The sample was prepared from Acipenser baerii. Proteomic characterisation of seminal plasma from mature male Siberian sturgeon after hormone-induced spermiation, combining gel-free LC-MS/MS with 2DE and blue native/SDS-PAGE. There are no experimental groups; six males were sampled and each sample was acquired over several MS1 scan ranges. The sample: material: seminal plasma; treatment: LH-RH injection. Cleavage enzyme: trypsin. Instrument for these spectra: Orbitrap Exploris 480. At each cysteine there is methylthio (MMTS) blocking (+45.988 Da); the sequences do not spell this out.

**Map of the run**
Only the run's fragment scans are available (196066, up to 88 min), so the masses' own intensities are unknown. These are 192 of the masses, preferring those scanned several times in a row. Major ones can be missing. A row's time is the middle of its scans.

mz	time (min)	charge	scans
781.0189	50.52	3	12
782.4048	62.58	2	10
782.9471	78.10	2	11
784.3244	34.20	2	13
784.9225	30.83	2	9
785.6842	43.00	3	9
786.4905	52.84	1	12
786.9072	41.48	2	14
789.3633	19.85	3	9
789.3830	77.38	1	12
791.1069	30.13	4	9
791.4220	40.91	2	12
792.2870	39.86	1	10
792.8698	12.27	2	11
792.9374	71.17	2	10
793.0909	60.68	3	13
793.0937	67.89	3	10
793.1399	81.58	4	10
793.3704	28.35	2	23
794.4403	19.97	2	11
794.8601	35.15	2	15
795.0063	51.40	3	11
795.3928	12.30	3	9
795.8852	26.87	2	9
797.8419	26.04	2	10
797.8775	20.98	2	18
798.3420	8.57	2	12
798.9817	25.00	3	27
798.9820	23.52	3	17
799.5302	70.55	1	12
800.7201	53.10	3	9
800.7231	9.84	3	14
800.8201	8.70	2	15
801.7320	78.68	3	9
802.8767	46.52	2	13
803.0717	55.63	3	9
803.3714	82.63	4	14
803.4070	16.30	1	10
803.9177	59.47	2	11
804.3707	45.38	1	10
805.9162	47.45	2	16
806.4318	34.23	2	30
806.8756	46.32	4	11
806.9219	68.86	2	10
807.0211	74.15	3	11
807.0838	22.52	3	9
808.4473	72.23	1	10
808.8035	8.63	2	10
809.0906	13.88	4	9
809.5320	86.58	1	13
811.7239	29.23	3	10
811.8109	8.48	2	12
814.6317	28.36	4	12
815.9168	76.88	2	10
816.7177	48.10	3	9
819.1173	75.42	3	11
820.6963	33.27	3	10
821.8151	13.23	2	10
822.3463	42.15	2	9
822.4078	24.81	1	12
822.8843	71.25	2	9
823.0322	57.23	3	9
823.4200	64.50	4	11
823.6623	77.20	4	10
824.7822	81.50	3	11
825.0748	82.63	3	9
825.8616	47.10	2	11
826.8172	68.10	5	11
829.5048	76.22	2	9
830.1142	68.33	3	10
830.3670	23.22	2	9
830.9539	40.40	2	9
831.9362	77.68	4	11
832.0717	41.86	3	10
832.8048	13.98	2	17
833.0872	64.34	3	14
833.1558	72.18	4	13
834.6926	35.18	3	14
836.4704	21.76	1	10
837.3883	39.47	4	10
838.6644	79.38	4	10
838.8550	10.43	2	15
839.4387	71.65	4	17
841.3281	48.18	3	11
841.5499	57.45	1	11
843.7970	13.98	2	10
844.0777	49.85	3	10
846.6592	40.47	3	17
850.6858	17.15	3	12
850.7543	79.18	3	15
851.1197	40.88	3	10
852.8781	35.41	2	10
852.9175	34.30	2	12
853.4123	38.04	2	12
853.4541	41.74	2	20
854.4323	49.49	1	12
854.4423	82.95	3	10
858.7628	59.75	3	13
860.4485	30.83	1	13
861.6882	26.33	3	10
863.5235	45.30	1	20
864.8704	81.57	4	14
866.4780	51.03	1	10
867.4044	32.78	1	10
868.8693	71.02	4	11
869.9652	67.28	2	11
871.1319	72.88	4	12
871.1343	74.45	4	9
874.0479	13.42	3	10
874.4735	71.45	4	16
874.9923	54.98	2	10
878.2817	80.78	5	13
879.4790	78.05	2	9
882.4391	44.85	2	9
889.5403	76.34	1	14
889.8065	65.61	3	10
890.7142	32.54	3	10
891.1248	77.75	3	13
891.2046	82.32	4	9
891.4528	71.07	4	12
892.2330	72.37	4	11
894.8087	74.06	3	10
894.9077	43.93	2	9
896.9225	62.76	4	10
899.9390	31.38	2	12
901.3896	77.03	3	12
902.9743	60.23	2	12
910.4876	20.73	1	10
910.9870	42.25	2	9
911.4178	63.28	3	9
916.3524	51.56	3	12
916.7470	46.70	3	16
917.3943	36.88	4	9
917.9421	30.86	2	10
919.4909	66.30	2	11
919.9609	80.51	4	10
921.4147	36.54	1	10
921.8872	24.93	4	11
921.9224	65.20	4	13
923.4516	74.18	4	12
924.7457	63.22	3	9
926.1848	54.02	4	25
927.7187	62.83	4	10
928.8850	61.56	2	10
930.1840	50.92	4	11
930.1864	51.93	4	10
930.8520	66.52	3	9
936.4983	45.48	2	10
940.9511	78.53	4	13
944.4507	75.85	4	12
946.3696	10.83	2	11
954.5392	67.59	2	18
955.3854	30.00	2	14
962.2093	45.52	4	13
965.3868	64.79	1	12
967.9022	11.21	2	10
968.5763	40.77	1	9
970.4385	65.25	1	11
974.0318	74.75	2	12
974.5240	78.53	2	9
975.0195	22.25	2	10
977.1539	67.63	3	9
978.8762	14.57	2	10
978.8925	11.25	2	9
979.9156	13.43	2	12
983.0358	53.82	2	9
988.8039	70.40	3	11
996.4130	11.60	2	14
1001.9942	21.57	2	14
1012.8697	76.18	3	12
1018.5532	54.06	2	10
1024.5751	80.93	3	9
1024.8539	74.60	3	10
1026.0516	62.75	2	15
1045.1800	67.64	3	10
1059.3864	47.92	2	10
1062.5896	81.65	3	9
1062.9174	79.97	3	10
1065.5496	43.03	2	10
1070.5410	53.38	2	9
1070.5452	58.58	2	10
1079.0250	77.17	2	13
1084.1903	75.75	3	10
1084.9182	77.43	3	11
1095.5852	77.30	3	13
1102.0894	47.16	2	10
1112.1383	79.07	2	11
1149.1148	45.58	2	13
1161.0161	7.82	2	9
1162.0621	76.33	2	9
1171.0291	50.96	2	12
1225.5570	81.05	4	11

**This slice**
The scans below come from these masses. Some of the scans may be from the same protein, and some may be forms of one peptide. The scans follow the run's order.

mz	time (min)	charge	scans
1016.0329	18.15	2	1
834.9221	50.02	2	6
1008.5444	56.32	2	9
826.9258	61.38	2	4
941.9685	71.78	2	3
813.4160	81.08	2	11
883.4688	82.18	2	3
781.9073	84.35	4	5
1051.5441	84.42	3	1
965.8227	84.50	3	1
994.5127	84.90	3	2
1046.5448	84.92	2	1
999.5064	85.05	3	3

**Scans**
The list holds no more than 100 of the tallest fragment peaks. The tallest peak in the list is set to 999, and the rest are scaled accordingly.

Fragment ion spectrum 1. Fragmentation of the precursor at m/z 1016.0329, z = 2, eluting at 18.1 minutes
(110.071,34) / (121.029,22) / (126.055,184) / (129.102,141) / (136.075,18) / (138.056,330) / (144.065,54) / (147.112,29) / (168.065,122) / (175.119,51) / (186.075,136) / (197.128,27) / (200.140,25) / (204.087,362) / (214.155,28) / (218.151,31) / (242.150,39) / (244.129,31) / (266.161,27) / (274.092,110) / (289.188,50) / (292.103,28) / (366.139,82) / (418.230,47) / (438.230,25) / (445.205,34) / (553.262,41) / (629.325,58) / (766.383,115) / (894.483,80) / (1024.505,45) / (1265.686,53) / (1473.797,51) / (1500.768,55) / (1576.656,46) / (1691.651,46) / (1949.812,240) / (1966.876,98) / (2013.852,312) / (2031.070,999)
Peptide call: SDKNLAHKIW[+15.9949]QYLEAAK
Certainty: 35%
Other contenders: SDKNLAHKIW[+15.9949]QYIEAAK, 35%
The I/L forms fit the peaks equally well.
Protein: Transferrin-like domain-containing protein (EOD39_7237, A0A662YXR3, Acipenser ruthenus), if the peptide is right
Peak assignments under the best match:
110.071 → Imm-H
129.102 → y1-H2O
136.075 → Imm-Y
147.112 → y1
200.140 → y2-H2O
218.151 → y2
289.188 → y3
418.230 → y4
445.205 → b4
629.325 → b6
766.383 → b7
894.483 → b8
1024.505 → y8
1265.686 → y10
1473.797 → y12
1500.768 → b12
2031.070 → prec

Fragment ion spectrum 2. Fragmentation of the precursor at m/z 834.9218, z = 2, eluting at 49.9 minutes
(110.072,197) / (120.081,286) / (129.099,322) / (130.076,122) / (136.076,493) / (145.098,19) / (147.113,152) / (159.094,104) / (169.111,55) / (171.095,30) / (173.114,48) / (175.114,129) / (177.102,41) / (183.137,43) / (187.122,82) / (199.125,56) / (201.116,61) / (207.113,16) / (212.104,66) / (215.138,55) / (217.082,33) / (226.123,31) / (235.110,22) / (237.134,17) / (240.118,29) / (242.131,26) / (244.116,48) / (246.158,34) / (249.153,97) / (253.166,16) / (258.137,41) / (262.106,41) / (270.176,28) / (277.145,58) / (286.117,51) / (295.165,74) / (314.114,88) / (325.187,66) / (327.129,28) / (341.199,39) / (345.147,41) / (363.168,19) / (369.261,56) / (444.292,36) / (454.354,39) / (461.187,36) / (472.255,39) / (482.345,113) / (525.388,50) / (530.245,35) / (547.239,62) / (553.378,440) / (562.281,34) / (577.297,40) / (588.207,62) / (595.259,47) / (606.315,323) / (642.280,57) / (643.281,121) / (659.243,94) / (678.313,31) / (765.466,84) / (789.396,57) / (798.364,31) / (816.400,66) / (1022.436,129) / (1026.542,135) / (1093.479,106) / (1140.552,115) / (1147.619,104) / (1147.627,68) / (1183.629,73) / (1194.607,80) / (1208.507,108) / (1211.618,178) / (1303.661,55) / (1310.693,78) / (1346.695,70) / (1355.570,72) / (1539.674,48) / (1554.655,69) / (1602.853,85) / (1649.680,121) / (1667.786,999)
Peptide call: RLVLAPDNM[+15.9949]NAYLY
Certainty: 99%
Protein: Transferrin-like domain-containing protein (EOD39_7237, A0A662YXR3, Acipenser ruthenus)
Peak assignments:
136.076 → Imm-Y
253.166 → b2-NH3
295.165 → y2
327.129 → int. PDN
369.261 → b3
482.345 → b4
525.388 → a5
553.378 → b5
562.281 → b10-NH3++
588.207 → int. PDNM[+15.9949]N
606.315 → b11++
659.243 → int. PDNM[+15.9949]NA
765.466 → b7
1026.542 → b9
1147.619 → b11-CH4SO
1183.629 → a11
1194.607 → b11-NH3
1211.618 → b11
1310.693 → b12-CH4SO

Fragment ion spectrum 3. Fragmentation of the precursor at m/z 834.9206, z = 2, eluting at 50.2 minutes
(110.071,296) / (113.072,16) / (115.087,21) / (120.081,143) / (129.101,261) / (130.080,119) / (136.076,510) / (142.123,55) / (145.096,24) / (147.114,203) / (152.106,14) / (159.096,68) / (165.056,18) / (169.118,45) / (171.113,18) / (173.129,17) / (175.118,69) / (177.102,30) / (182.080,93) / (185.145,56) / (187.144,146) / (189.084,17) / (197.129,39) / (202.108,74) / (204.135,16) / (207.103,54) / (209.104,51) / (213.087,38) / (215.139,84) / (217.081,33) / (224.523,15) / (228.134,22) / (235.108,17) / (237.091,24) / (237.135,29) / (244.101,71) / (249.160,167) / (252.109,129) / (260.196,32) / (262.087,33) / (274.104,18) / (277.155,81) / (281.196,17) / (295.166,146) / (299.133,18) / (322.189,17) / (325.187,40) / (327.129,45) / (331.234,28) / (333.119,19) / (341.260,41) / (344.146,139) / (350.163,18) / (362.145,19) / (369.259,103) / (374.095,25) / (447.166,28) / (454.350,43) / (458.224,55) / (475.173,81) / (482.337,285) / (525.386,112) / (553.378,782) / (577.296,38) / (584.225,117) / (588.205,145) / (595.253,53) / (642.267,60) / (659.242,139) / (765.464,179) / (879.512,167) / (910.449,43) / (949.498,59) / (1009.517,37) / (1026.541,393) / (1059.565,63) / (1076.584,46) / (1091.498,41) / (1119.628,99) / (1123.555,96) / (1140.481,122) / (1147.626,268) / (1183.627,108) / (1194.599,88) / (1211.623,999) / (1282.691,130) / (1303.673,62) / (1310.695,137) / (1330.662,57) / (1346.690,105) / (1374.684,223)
Same precursor as scan 2 and at about the same time. The peaks in common include scan 2's b3, b4, b5, b7, b9, b11 and y2.
Peptide call: RLVLAPDNM[+15.9949]NAYLY
Certainty: 99%
Protein: Transferrin-like domain-containing protein (EOD39_7237, A0A662YXR3, Acipenser ruthenus)
Peak assignments:
136.076 → Imm-Y
182.080 → y1
213.087 → int. PD
235.108 → int. AY
262.087 → int. NM[+15.9949]
277.155 → y2-H2O
295.166 → y2
327.129 → int. PDN
341.260 → a3
369.259 → b3
447.166 → int. NM[+15.9949]NA
454.350 → a4
458.224 → y3
482.337 → b4
525.386 → a5
553.378 → b5
588.205 → int. PDNM[+15.9949]N
659.242 → int. PDNM[+15.9949]NA
765.464 → b7
879.512 → b8
1009.517 → b9-NH3
1026.541 → b9
1076.584 → b10-CH4SO
1123.555 → b10-NH3
1147.626 → b11-CH4SO
1183.627 → a11
1194.599 → b11-NH3
1211.623 → b11
1346.690 → a12
1374.684 → b12

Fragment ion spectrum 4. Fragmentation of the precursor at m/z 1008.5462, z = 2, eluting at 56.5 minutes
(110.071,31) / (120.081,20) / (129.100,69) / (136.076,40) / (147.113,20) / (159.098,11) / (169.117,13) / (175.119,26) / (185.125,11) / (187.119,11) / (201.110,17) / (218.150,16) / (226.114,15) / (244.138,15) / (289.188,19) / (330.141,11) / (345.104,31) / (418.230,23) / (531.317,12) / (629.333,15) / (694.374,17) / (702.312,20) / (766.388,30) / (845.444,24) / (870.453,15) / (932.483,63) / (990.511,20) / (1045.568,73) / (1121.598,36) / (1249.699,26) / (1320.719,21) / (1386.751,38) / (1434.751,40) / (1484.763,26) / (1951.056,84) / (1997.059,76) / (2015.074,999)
Peptide call: SDKNLAHKIWQYLEAAK at M+1
Certainty: 50%
Other contenders: SDKNLAHKIWQYIEAAK at M+1, 50%
The I/L forms fit the peaks equally well.
Protein: Transferrin-like domain-containing protein (EOD39_7237, A0A662YXR3, Acipenser ruthenus)
Peak assignments under the best match:
110.071 → Imm-H
136.076 → Imm-Y
147.113 → y1
218.150 → y2
289.188 → y3
418.230 → y4
531.317 → y5
629.333 → b6
694.374 → y6
766.388 → b7
990.511 → y8-H2O
1121.598 → y9
1249.699 → y10
1386.751 → y11
1484.763 → b12
2015.074 → prec

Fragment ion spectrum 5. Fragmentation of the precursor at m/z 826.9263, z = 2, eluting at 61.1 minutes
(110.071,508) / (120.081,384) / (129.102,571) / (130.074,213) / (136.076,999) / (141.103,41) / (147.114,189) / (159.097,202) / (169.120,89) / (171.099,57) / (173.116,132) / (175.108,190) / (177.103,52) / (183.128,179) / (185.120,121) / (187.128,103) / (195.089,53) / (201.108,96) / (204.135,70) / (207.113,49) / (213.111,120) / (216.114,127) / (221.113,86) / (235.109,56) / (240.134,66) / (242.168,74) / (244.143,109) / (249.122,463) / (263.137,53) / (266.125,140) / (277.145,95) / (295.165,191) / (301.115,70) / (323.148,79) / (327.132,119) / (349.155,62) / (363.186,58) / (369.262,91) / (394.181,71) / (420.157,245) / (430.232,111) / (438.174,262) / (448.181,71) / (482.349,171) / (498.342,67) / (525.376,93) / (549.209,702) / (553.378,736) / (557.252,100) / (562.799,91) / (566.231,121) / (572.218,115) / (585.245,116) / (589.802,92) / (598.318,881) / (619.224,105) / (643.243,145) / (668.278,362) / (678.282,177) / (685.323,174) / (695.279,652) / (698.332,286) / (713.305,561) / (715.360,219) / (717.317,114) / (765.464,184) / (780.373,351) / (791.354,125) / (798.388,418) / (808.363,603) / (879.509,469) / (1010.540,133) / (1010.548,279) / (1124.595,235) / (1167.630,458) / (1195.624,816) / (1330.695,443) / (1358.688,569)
Compared with scan 3, the neutral mass is about 15.99 Da lighter. Recurring here: that scan's b3, b4, b5, b7, b8 and y2. Shifted by that mass: scan 3's b9 to 1010.548, b11 to 1195.624, b12 to 1358.688.
Peptide call: RLVLAPDNMNAYLY
Certainty: 99%
Protein: Transferrin-like domain-containing protein (EOD39_7237, A0A662YXR3, Acipenser ruthenus)
Peak assignments:
136.076 → Imm-Y
295.165 → y2
327.132 → int. PDN
369.262 → b3
482.349 → b4
553.378 → b5
562.799 → b10++
572.218 → int. PDNMN
589.802 → b11-NH3++
598.318 → b11++
765.464 → b7
879.509 → b8
1010.548 → b9
1124.595 → b10
1167.630 → a11
1195.624 → b11
1330.695 → a12
1358.688 → b12

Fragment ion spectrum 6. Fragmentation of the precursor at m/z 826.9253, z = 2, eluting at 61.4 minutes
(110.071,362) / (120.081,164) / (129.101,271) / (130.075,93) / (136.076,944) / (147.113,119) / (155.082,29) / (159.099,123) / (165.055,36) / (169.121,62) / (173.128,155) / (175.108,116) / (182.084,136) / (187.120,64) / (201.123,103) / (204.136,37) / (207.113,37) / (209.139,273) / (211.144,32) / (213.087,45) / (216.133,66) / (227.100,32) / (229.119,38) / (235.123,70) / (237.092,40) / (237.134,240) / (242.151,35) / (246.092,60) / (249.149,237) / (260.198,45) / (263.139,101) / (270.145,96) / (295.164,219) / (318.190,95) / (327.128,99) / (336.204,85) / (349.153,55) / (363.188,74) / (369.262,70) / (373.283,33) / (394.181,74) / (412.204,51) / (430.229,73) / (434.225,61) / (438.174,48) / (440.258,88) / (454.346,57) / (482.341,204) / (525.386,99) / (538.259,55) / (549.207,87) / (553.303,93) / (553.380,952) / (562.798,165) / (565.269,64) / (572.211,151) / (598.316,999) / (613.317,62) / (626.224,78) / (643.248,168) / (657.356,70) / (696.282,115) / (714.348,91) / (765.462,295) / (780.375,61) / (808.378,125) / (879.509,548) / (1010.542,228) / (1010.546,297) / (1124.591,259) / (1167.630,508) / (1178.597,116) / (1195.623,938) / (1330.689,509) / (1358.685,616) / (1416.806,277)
Same precursor as scan 5 and at about the same time. Recurring here: that scan's b8, b9, b10, b10++, b11, b11++, b12 and y2.
Peptide call: RLVLAPDNMNAYLY
Certainty: 99%
Protein: Transferrin-like domain-containing protein (EOD39_7237, A0A662YXR3, Acipenser ruthenus)
Peak assignments:
136.076 → Imm-Y
182.084 → y1
213.087 → int. PD
246.092 → int. NM
295.164 → y2
327.128 → int. PDN
349.153 → int. NAY
369.262 → b3
440.258 → b8++
482.341 → b4
525.386 → a5
553.380 → b5
562.798 → b10++
572.211 → int. PDNMN
598.316 → b11++
643.248 → int. PDNMNA
765.462 → b7
879.509 → b8
1010.546 → b9
1124.591 → b10
1167.630 → a11
1178.597 → b11-NH3
1195.623 → b11
1330.689 → a12
1358.685 → b12

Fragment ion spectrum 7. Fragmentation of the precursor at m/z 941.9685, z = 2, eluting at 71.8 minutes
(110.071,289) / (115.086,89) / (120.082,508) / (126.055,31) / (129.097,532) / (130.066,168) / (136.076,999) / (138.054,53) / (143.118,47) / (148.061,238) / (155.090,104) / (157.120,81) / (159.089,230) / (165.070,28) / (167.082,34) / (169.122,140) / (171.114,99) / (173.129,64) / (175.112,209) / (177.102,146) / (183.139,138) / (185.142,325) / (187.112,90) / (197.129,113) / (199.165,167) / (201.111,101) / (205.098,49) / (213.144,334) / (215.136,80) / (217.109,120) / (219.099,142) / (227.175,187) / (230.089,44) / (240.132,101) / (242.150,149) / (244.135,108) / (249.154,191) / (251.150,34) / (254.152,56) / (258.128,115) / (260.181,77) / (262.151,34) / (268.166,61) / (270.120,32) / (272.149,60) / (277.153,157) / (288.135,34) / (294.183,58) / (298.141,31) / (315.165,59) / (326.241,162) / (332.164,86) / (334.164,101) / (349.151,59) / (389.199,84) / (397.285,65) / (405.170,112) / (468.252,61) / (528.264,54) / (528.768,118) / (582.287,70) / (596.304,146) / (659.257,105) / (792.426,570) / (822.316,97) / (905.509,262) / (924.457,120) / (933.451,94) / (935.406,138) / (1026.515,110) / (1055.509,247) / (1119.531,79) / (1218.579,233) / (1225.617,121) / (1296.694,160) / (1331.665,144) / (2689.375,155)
Peptide call: LVLAPDNM[+15.9949]NAYLYLGAE
Certainty: 85%
Other contenders: LVLAP[+15.9949]DNMNAYLYLGAE, 5%
The fragments leave the site open.
Protein: Transferrin-like domain-containing protein (EOD39_7237, A0A662YXR3, Acipenser ruthenus)
Peak assignments under the best match:
136.076 → Imm-Y
148.061 → y1
219.099 → y2
242.150 → int. LGA
326.241 → b3
349.151 → int. NAY
389.199 → y4
397.285 → b4
933.451 → prec-NH3++
1055.509 → b10
1218.579 → b11
1331.665 → b12

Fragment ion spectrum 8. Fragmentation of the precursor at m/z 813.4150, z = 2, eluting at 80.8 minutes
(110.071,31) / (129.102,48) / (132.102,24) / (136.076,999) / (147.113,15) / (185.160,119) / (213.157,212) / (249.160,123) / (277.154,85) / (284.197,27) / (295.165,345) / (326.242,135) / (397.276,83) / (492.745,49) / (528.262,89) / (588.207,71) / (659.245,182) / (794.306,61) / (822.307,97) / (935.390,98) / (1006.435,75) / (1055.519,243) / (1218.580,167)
Relative to scan 7, this peptide measures about 257.11 Da lighter. The peaks in common include that scan's b3, b4, b10 and b11.
Peptide call: LVLAPDNM[+15.9949]NAYLYL
Certainty: 90%
Other contenders: LVLAP[+15.9949]DNMNAYLYL, 10%
The fragments leave the site open.
Protein: Transferrin-like domain-containing protein (EOD39_7237, A0A662YXR3, Acipenser ruthenus)
Peak assignments under the best match:
132.102 → y1
136.076 → Imm-Y
213.157 → b2
277.154 → y2-H2O
284.197 → int. VLA
295.165 → y2
326.242 → b3
397.276 → b4
588.207 → int. PDNM[+15.9949]N
659.245 → int. PDNM[+15.9949]NA
1055.519 → b10
1218.580 → b11

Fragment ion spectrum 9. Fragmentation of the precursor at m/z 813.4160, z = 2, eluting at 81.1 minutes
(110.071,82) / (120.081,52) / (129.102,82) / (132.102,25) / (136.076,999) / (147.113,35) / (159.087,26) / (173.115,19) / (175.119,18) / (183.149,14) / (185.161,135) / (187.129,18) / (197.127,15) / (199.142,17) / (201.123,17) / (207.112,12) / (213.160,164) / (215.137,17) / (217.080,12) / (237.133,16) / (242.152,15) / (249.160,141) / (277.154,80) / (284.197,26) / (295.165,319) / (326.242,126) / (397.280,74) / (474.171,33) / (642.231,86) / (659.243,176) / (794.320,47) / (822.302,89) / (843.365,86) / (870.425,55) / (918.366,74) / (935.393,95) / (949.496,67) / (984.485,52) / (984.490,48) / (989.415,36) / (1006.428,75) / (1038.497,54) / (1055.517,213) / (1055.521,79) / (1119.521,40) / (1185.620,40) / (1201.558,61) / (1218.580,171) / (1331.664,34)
Same precursor as scan 8 and at about the same time. Shared peaks include scan 8's b2, b3, b4, b10, b11, y1 and y2.
Peptide call: LVLAPDNM[+15.9949]NAYLYL
Certainty: 90%
Other contenders: LVLAP[+15.9949]DNMNAYLYL, 10%
The fragments leave the site open.
Protein: Transferrin-like domain-containing protein (EOD39_7237, A0A662YXR3, Acipenser ruthenus)
Peak assignments under the best match:
132.102 → y1
136.076 → Imm-Y
213.160 → b2
277.154 → y2-H2O
284.197 → int. VLA
295.165 → y2
326.242 → b3
397.280 → b4
659.243 → int. PDNM[+15.9949]NA
984.485 → b9
1038.497 → b10-NH3
1055.517 → b10
1201.558 → b11-NH3
1218.580 → b11
1331.664 → b12

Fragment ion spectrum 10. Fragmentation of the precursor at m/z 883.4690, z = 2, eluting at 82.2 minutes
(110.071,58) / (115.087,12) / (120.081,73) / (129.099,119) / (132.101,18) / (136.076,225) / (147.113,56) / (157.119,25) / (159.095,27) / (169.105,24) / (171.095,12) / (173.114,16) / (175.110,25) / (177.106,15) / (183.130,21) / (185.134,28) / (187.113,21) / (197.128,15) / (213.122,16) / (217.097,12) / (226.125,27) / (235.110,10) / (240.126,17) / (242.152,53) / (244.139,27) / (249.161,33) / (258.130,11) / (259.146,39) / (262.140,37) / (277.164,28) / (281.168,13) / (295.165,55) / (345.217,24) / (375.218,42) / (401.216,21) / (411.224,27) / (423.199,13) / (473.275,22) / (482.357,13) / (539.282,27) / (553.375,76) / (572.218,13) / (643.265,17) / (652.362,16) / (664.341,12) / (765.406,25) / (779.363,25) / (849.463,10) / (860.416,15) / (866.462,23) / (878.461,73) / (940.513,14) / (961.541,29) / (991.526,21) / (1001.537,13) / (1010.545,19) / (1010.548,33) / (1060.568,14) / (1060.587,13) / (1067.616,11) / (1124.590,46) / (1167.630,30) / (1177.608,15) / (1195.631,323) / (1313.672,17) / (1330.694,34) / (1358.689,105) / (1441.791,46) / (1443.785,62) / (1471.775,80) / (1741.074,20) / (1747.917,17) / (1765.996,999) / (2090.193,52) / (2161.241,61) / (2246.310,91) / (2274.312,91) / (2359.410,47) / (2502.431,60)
Relative to scan 5, the neutral mass is about 113.09 Da heavier. Shared peaks include that scan's b5, b9, b10, b11 and b12.
Peptide call: RLVLAPDNMNAYLYL
Certainty: 99%
Protein: Transferrin-like domain-containing protein (EOD39_7237, A0A662YXR3, Acipenser ruthenus)
Peak assignments:
132.101 → y1
136.076 → Imm-Y
295.165 → y2
553.375 → b5
1010.545 → b9
1124.590 → b10
1167.630 → a11
1177.608 → b11-H2O
1195.631 → b11
1330.694 → a12
1358.689 → b12
1443.785 → a13
1471.775 → b13

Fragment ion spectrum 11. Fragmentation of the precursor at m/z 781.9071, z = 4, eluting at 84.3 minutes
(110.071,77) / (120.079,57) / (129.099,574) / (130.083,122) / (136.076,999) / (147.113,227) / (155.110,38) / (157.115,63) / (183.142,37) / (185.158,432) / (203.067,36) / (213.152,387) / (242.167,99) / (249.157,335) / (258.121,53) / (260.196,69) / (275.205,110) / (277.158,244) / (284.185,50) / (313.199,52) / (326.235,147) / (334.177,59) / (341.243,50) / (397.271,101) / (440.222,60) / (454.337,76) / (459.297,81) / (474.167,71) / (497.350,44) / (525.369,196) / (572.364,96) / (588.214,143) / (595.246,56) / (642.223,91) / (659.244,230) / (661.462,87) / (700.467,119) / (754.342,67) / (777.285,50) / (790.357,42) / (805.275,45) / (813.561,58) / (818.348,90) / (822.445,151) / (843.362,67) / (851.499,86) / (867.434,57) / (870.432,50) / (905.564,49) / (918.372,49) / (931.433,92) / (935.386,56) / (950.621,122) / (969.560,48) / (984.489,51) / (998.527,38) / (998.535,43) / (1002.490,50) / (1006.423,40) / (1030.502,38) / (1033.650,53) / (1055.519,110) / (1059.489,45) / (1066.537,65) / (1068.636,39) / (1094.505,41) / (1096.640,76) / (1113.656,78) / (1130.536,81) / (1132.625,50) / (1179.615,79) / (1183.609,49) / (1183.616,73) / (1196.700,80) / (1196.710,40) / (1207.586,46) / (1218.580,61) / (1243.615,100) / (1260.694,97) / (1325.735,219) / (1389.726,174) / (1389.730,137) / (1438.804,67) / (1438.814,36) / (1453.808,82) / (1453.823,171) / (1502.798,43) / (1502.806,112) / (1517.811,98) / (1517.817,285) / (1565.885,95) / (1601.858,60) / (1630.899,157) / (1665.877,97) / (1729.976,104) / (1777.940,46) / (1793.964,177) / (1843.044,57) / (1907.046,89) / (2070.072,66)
Relative to scan 7, this peptide measures about 1241.68 Da heavier. Recurring here: scan 7's b10 and b11. Moved by the same mass: scan 7's y1 to 1389.730 (y11 here), y4 to 1630.899 (y14 here).
Peptide call: LVLAPDNM[+15.9949]NAYLYLGAEYM[+15.9949]HIIQALKK
Certainty: 65%
Other contenders: LVLAP[+15.9949]DNMNAYLYLGAEYM[+15.9949]HIIQALKK, 5%
The fragments leave the site open.
Protein: Transferrin-like domain-containing protein (EOD39_7237, A0A662YXR3, Acipenser ruthenus), if the peptide is right
Peak assignments under the best match:
110.071 → Imm-H
136.076 → Imm-Y
147.113 → y1
275.205 → y2
334.177 → int. YLG
474.167 → int. PDNM[+15.9949]
659.244 → int. PDNM[+15.9949]NA
700.467 → y6
813.561 → y7
870.432 → b8
950.621 → y8
984.489 → b9
1033.650 → y9-CH4SO
1055.519 → b10
1196.710 → y10-CH4SO
1218.580 → b11
1260.694 → y10
1389.730 → y11
1453.823 → y13-CH4SO
1517.817 → y13
1630.899 → y14
1793.964 → y15
1843.044 → y16-CH4SO
1907.046 → y16
2070.072 → y17

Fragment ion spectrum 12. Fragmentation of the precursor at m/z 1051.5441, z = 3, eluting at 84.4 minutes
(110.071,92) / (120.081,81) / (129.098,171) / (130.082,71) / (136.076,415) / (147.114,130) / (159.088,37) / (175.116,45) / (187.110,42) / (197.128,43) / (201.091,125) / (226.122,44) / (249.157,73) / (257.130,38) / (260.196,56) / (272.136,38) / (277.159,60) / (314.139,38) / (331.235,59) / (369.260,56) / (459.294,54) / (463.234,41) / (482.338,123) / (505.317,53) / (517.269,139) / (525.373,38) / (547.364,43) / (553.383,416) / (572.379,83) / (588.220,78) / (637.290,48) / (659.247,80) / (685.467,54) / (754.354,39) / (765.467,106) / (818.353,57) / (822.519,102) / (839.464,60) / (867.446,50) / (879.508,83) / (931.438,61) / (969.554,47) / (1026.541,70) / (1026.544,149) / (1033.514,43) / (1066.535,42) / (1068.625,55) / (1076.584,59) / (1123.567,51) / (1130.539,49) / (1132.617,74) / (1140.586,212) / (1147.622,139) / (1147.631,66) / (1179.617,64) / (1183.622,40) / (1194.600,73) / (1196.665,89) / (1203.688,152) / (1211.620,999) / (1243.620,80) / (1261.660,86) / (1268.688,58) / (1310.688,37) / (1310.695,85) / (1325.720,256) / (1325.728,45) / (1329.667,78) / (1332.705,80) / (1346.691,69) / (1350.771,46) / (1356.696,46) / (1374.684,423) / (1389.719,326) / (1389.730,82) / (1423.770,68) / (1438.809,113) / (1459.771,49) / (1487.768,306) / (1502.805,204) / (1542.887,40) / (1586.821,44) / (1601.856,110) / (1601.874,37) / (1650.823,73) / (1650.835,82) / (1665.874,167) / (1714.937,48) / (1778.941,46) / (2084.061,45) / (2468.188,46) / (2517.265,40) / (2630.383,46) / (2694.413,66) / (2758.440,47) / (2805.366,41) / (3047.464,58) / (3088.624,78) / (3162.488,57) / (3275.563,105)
Against scan 2, this peptide measures about 1483.78 Da heavier. Shared peaks include that scan's b3, b4, b5, b7, b9 and b11. Moved by the same mass: scan 2's y2 to 1778.941 (y15 here).
Peptide call: RLVLAPDNM[+15.9949]NAYLYLGAEYM[+15.9949]HIIQALK
Certainty: 75%
Protein: Transferrin-like domain-containing protein (EOD39_7237, A0A662YXR3, Acipenser ruthenus), if the peptide is right
Peak assignments:
110.071 → Imm-H
136.076 → Imm-Y
147.114 → y1
260.196 → y2
331.235 → y3
369.260 → b3
459.294 → y4
482.338 → b4
553.383 → b5
572.379 → y5
659.247 → int. PDNM[+15.9949]NA
685.467 → y6
765.467 → b7
822.519 → y7
879.508 → b8
969.554 → y8
1026.541 → b9
1068.625 → y9-CH4SO
1076.584 → b10-CH4SO
1123.567 → b10-NH3
1132.617 → y9
1140.586 → b10
1147.622 → b11-CH4SO
1183.622 → a11
1194.600 → y20++
1211.620 → b11
1261.660 → y10
1310.688 → b12-CH4SO
1325.720 → y12-CH4SO
1332.705 → y11
1346.691 → a12
1356.696 → b12-H2O
1374.684 → b12
1389.719 → y12
1423.770 → b13-CH4SO
1438.809 → y13-CH4SO
1459.771 → a13
1487.768 → b13
1502.805 → y13
1601.874 → y14-CH4SO
1650.835 → b14
1665.874 → y14
1778.941 → y15
2468.188 → b21
2517.265 → b22-CH4SO
2805.366 → b24-NH3

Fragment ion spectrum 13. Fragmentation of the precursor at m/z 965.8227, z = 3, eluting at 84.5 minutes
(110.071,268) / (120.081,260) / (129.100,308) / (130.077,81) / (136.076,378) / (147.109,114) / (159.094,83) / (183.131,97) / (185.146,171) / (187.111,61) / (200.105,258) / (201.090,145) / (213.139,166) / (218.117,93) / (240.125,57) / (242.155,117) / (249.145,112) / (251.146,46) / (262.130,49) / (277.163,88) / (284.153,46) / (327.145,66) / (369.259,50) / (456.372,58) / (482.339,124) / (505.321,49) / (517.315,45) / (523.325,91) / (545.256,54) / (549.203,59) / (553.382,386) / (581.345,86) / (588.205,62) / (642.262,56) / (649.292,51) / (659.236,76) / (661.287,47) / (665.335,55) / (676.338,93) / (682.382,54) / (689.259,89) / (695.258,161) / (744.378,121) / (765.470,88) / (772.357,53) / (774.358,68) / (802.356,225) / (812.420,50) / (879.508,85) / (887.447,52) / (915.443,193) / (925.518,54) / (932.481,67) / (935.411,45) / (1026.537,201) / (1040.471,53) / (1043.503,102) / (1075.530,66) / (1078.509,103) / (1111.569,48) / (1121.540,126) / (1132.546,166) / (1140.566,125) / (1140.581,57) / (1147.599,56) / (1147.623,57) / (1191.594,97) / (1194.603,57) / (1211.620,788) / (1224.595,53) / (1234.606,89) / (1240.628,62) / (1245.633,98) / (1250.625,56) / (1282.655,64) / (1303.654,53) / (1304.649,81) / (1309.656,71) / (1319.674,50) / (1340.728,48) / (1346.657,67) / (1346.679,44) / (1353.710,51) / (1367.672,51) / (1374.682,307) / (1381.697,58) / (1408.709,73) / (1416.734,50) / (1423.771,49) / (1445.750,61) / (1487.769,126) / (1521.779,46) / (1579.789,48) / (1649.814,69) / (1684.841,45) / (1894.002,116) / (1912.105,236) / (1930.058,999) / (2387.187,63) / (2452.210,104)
Compared with scan 2, this peptide measures about 1226.62 Da heavier. Recurring here: scan 2's b3, b4, b5, b7, b9 and b11. Moved by the same mass: that scan's y2 to 1521.779 (y13 here).
Peptide call: RLVLAPDNM[+15.9949]NAYLYLGAEYMHIIQA
Certainty: 99%
Protein: Transferrin-like domain-containing protein (EOD39_7237, A0A662YXR3, Acipenser ruthenus)
Peak assignments:
110.071 → Imm-H
136.076 → Imm-Y
200.105 → y2-H2O
201.090 → y2-NH3
218.117 → y2
369.259 → b3
482.339 → b4
545.256 → int. YMHI
553.382 → b5
581.345 → y5
588.205 → int. PDNM[+15.9949]N
744.378 → b13++
765.470 → b7
879.508 → b8
1026.537 → b9
1075.530 → y9
1132.546 → y10
1140.581 → b10
1147.623 → b11-CH4SO
1194.603 → b11-NH3
1211.620 → b11
1245.633 → y11
1304.649 → y23-H2O++
1374.682 → b12
1408.709 → y12
1423.771 → b13-CH4SO
1487.769 → b13
1521.779 → y13
1684.841 → y14
2452.210 → b21

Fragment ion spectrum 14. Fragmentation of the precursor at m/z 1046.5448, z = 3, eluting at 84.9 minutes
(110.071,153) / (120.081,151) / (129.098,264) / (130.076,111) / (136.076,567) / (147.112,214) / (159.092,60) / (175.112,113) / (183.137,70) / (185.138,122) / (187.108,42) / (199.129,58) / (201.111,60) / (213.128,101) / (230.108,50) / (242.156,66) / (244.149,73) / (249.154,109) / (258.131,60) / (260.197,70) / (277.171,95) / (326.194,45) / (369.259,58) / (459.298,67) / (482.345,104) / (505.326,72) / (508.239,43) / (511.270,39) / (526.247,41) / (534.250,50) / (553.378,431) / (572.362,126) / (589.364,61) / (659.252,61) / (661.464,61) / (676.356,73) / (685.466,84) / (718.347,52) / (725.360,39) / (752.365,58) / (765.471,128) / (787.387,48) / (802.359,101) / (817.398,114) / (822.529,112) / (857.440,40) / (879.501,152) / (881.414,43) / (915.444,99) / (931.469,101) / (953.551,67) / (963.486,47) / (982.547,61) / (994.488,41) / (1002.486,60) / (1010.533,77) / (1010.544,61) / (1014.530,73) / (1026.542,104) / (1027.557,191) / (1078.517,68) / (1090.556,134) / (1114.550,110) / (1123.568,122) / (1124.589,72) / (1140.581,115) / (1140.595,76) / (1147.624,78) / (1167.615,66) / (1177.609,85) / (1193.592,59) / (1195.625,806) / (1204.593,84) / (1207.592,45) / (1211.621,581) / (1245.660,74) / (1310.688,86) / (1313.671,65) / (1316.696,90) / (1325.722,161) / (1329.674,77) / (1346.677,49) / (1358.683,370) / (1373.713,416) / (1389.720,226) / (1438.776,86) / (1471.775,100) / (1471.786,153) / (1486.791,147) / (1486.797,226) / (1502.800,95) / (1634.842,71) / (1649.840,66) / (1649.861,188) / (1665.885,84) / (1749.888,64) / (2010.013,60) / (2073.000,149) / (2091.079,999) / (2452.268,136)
Peptide call: RLVLAPDNMNAYLYLGAEYM[+15.9949]HIIQALK at M+1
Certainty: 90%
Other contenders: RLVLAPDNM[+15.9949]NAYLYLGAEYMHIIQALK at M+1, 5%
The fragments leave the site open.
Protein: Transferrin-like domain-containing protein (EOD39_7237, A0A662YXR3, Acipenser ruthenus)
Peak assignments under the best match:
110.071 → Imm-H
136.076 → Imm-Y
147.112 → y1
185.138 → b3++
260.197 → y2
369.259 → b3
459.298 → y4
482.345 → b4
511.270 → int. M[+15.9949]HII
553.378 → b5
685.466 → y6
765.471 → b7
822.529 → y7
879.501 → b8
982.547 → a9
994.488 → b18-NH3++
1010.544 → b9
1124.589 → b10
1177.609 → b11-H2O
1195.625 → b11
1325.722 → y12-CH4SO
1358.683 → b12
1389.720 → y12
1471.775 → b13
1486.791 → b26-H2O++
1502.800 → y13
1634.842 → b14
1665.885 → y14

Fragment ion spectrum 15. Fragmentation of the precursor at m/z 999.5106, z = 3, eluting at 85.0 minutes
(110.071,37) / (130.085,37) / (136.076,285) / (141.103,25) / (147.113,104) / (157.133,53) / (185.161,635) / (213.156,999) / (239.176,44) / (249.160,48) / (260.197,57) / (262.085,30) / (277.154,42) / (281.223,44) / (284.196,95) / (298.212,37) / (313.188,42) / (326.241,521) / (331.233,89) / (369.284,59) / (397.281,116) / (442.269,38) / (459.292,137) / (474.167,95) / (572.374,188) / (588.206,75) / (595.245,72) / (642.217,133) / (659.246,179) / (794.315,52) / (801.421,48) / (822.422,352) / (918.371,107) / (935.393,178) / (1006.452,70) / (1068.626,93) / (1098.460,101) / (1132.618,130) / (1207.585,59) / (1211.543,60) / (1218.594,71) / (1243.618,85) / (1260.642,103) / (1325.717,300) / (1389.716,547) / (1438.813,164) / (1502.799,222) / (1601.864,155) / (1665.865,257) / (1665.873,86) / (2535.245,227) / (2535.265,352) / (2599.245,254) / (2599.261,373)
Compared with scan 7, the neutral mass is about 1113.59 Da heavier. Recurring here: scan 7's b3 and b4. Moved by the same mass: scan 7's y4 to 1502.799 (y13 here).
Peptide call: LVLAPDNM[+15.9949]NAYLYLGAEYM[+15.9949]HIIQALK
Certainty: 70%
Other contenders: LVLAP[+15.9949]DNMNAYLYLGAEYM[+15.9949]HIIQALK, 5%
The fragments leave the site open.
Protein: Transferrin-like domain-containing protein (EOD39_7237, A0A662YXR3, Acipenser ruthenus), if the peptide is right
Peak assignments under the best match:
110.071 → Imm-H
130.085 → y1-NH3
136.076 → Imm-Y
147.113 → y1
213.156 → b2
249.160 → int. YL-CO
260.197 → y2
262.085 → int. NM[+15.9949]
277.154 → int. YL
284.196 → int. VLA
313.188 → int. IQA
326.241 → b3
331.233 → y3
369.284 → a4
397.281 → b4
442.269 → y4-NH3
459.292 → y4
474.167 → int. PDNM[+15.9949]
572.374 → y5
588.206 → int. PDNM[+15.9949]N
659.246 → int. PDNM[+15.9949]NA
1132.618 → y9
1325.717 → y12-CH4SO
1389.716 → y12
1438.813 → y13-CH4SO
1502.799 → y13
1601.864 → y14-CH4SO
1665.865 → y14

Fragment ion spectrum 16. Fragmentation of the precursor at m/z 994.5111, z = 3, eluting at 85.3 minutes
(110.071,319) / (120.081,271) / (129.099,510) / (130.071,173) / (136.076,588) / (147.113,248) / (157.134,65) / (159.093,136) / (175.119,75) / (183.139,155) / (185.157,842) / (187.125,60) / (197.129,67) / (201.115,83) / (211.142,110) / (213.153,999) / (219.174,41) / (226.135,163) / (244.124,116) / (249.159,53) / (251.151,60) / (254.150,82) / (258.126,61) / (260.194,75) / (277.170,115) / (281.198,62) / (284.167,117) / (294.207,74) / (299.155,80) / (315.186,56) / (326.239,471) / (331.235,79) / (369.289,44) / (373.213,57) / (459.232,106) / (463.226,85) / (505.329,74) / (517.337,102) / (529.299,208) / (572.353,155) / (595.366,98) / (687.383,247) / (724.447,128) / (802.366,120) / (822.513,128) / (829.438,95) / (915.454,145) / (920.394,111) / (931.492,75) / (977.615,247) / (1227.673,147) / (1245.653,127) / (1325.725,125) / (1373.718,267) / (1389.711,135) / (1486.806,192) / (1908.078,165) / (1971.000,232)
Peptide call: LVLAPDNM[+15.9949]N[+0.9840]AYLYLGAEYMHIIQALK
Certainty: 30%
Other contenders: LVLAPDN[+0.9840]M[+15.9949]NAYLYLGAEYMHIIQALK, 25%; LVLAPDNM[+15.9949]NAYLYLGAEYMHIIQALK at M+1, 25%
Either deamidation, or the instrument picked a heavier isotope.
Protein: Transferrin-like domain-containing protein (EOD39_7237, A0A662YXR3, Acipenser ruthenus)
Peak assignments under the best match:
110.071 → Imm-H
136.076 → Imm-Y
147.113 → y1
260.194 → y2
326.239 → b3
331.235 → y3
822.513 → y7
1227.673 → y10-H2O
1245.653 → y10
1373.718 → y12
1486.806 → y13

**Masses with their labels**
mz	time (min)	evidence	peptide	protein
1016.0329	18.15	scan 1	SDKNLAHKIW[+15.9949]QYLEAAK (only a guess)	Transferrin-like domain-containing protein (A0A662YXR3), if the peptide is right
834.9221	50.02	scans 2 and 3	RLVLAPDNM[+15.9949]NAYLY	Transferrin-like domain-containing protein (A0A662YXR3)
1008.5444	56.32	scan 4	SDKNLAHKIWQYLEAAK at M+1 (I or L uncertain)	Transferrin-like domain-containing protein (A0A662YXR3)
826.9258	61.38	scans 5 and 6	RLVLAPDNMNAYLY	Transferrin-like domain-containing protein (A0A662YXR3)
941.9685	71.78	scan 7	LVLAPDNM[+15.9949]NAYLYLGAE (site uncertain)	Transferrin-like domain-containing protein (A0A662YXR3)
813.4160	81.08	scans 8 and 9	LVLAPDNM[+15.9949]NAYLYL (site uncertain)	Transferrin-like domain-containing protein (A0A662YXR3)
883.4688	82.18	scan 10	RLVLAPDNMNAYLYL	Transferrin-like domain-containing protein (A0A662YXR3)
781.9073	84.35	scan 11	LVLAPDNM[+15.9949]NAYLYLGAEYM[+15.9949]HIIQALKK (uncertain)	Transferrin-like domain-containing protein (A0A662YXR3), if the peptide is right
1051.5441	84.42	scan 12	RLVLAPDNM[+15.9949]NAYLYLGAEYM[+15.9949]HIIQALK (uncertain)	Transferrin-like domain-containing protein (A0A662YXR3), if the peptide is right
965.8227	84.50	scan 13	RLVLAPDNM[+15.9949]NAYLYLGAEYMHIIQA	Transferrin-like domain-containing protein (A0A662YXR3)
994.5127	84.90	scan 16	LVLAPDNM[+15.9949]N[+0.9840]AYLYLGAEYMHIIQALK (uncertain)	Transferrin-like domain-containing protein (A0A662YXR3)
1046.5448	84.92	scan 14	RLVLAPDNMNAYLYLGAEYM[+15.9949]HIIQALK at M+1 (site uncertain)	Transferrin-like domain-containing protein (A0A662YXR3)
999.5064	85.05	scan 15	LVLAPDNM[+15.9949]NAYLYLGAEYM[+15.9949]HIIQALK (uncertain)	Transferrin-like domain-containing protein (A0A662YXR3), if the peptide is right

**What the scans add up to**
- Scans 2, 3, 4, 5, 6, 7, 8, 9, 10, 13, 14 and 16: 8 peptides of Transferrin-like domain-containing protein (EOD39_7237, A0A662YXR3, Acipenser ruthenus). These scans cover residues 266-282 and 307-333 of its 734 residues. Scans 1, 11, 12 and 15 may belong here too.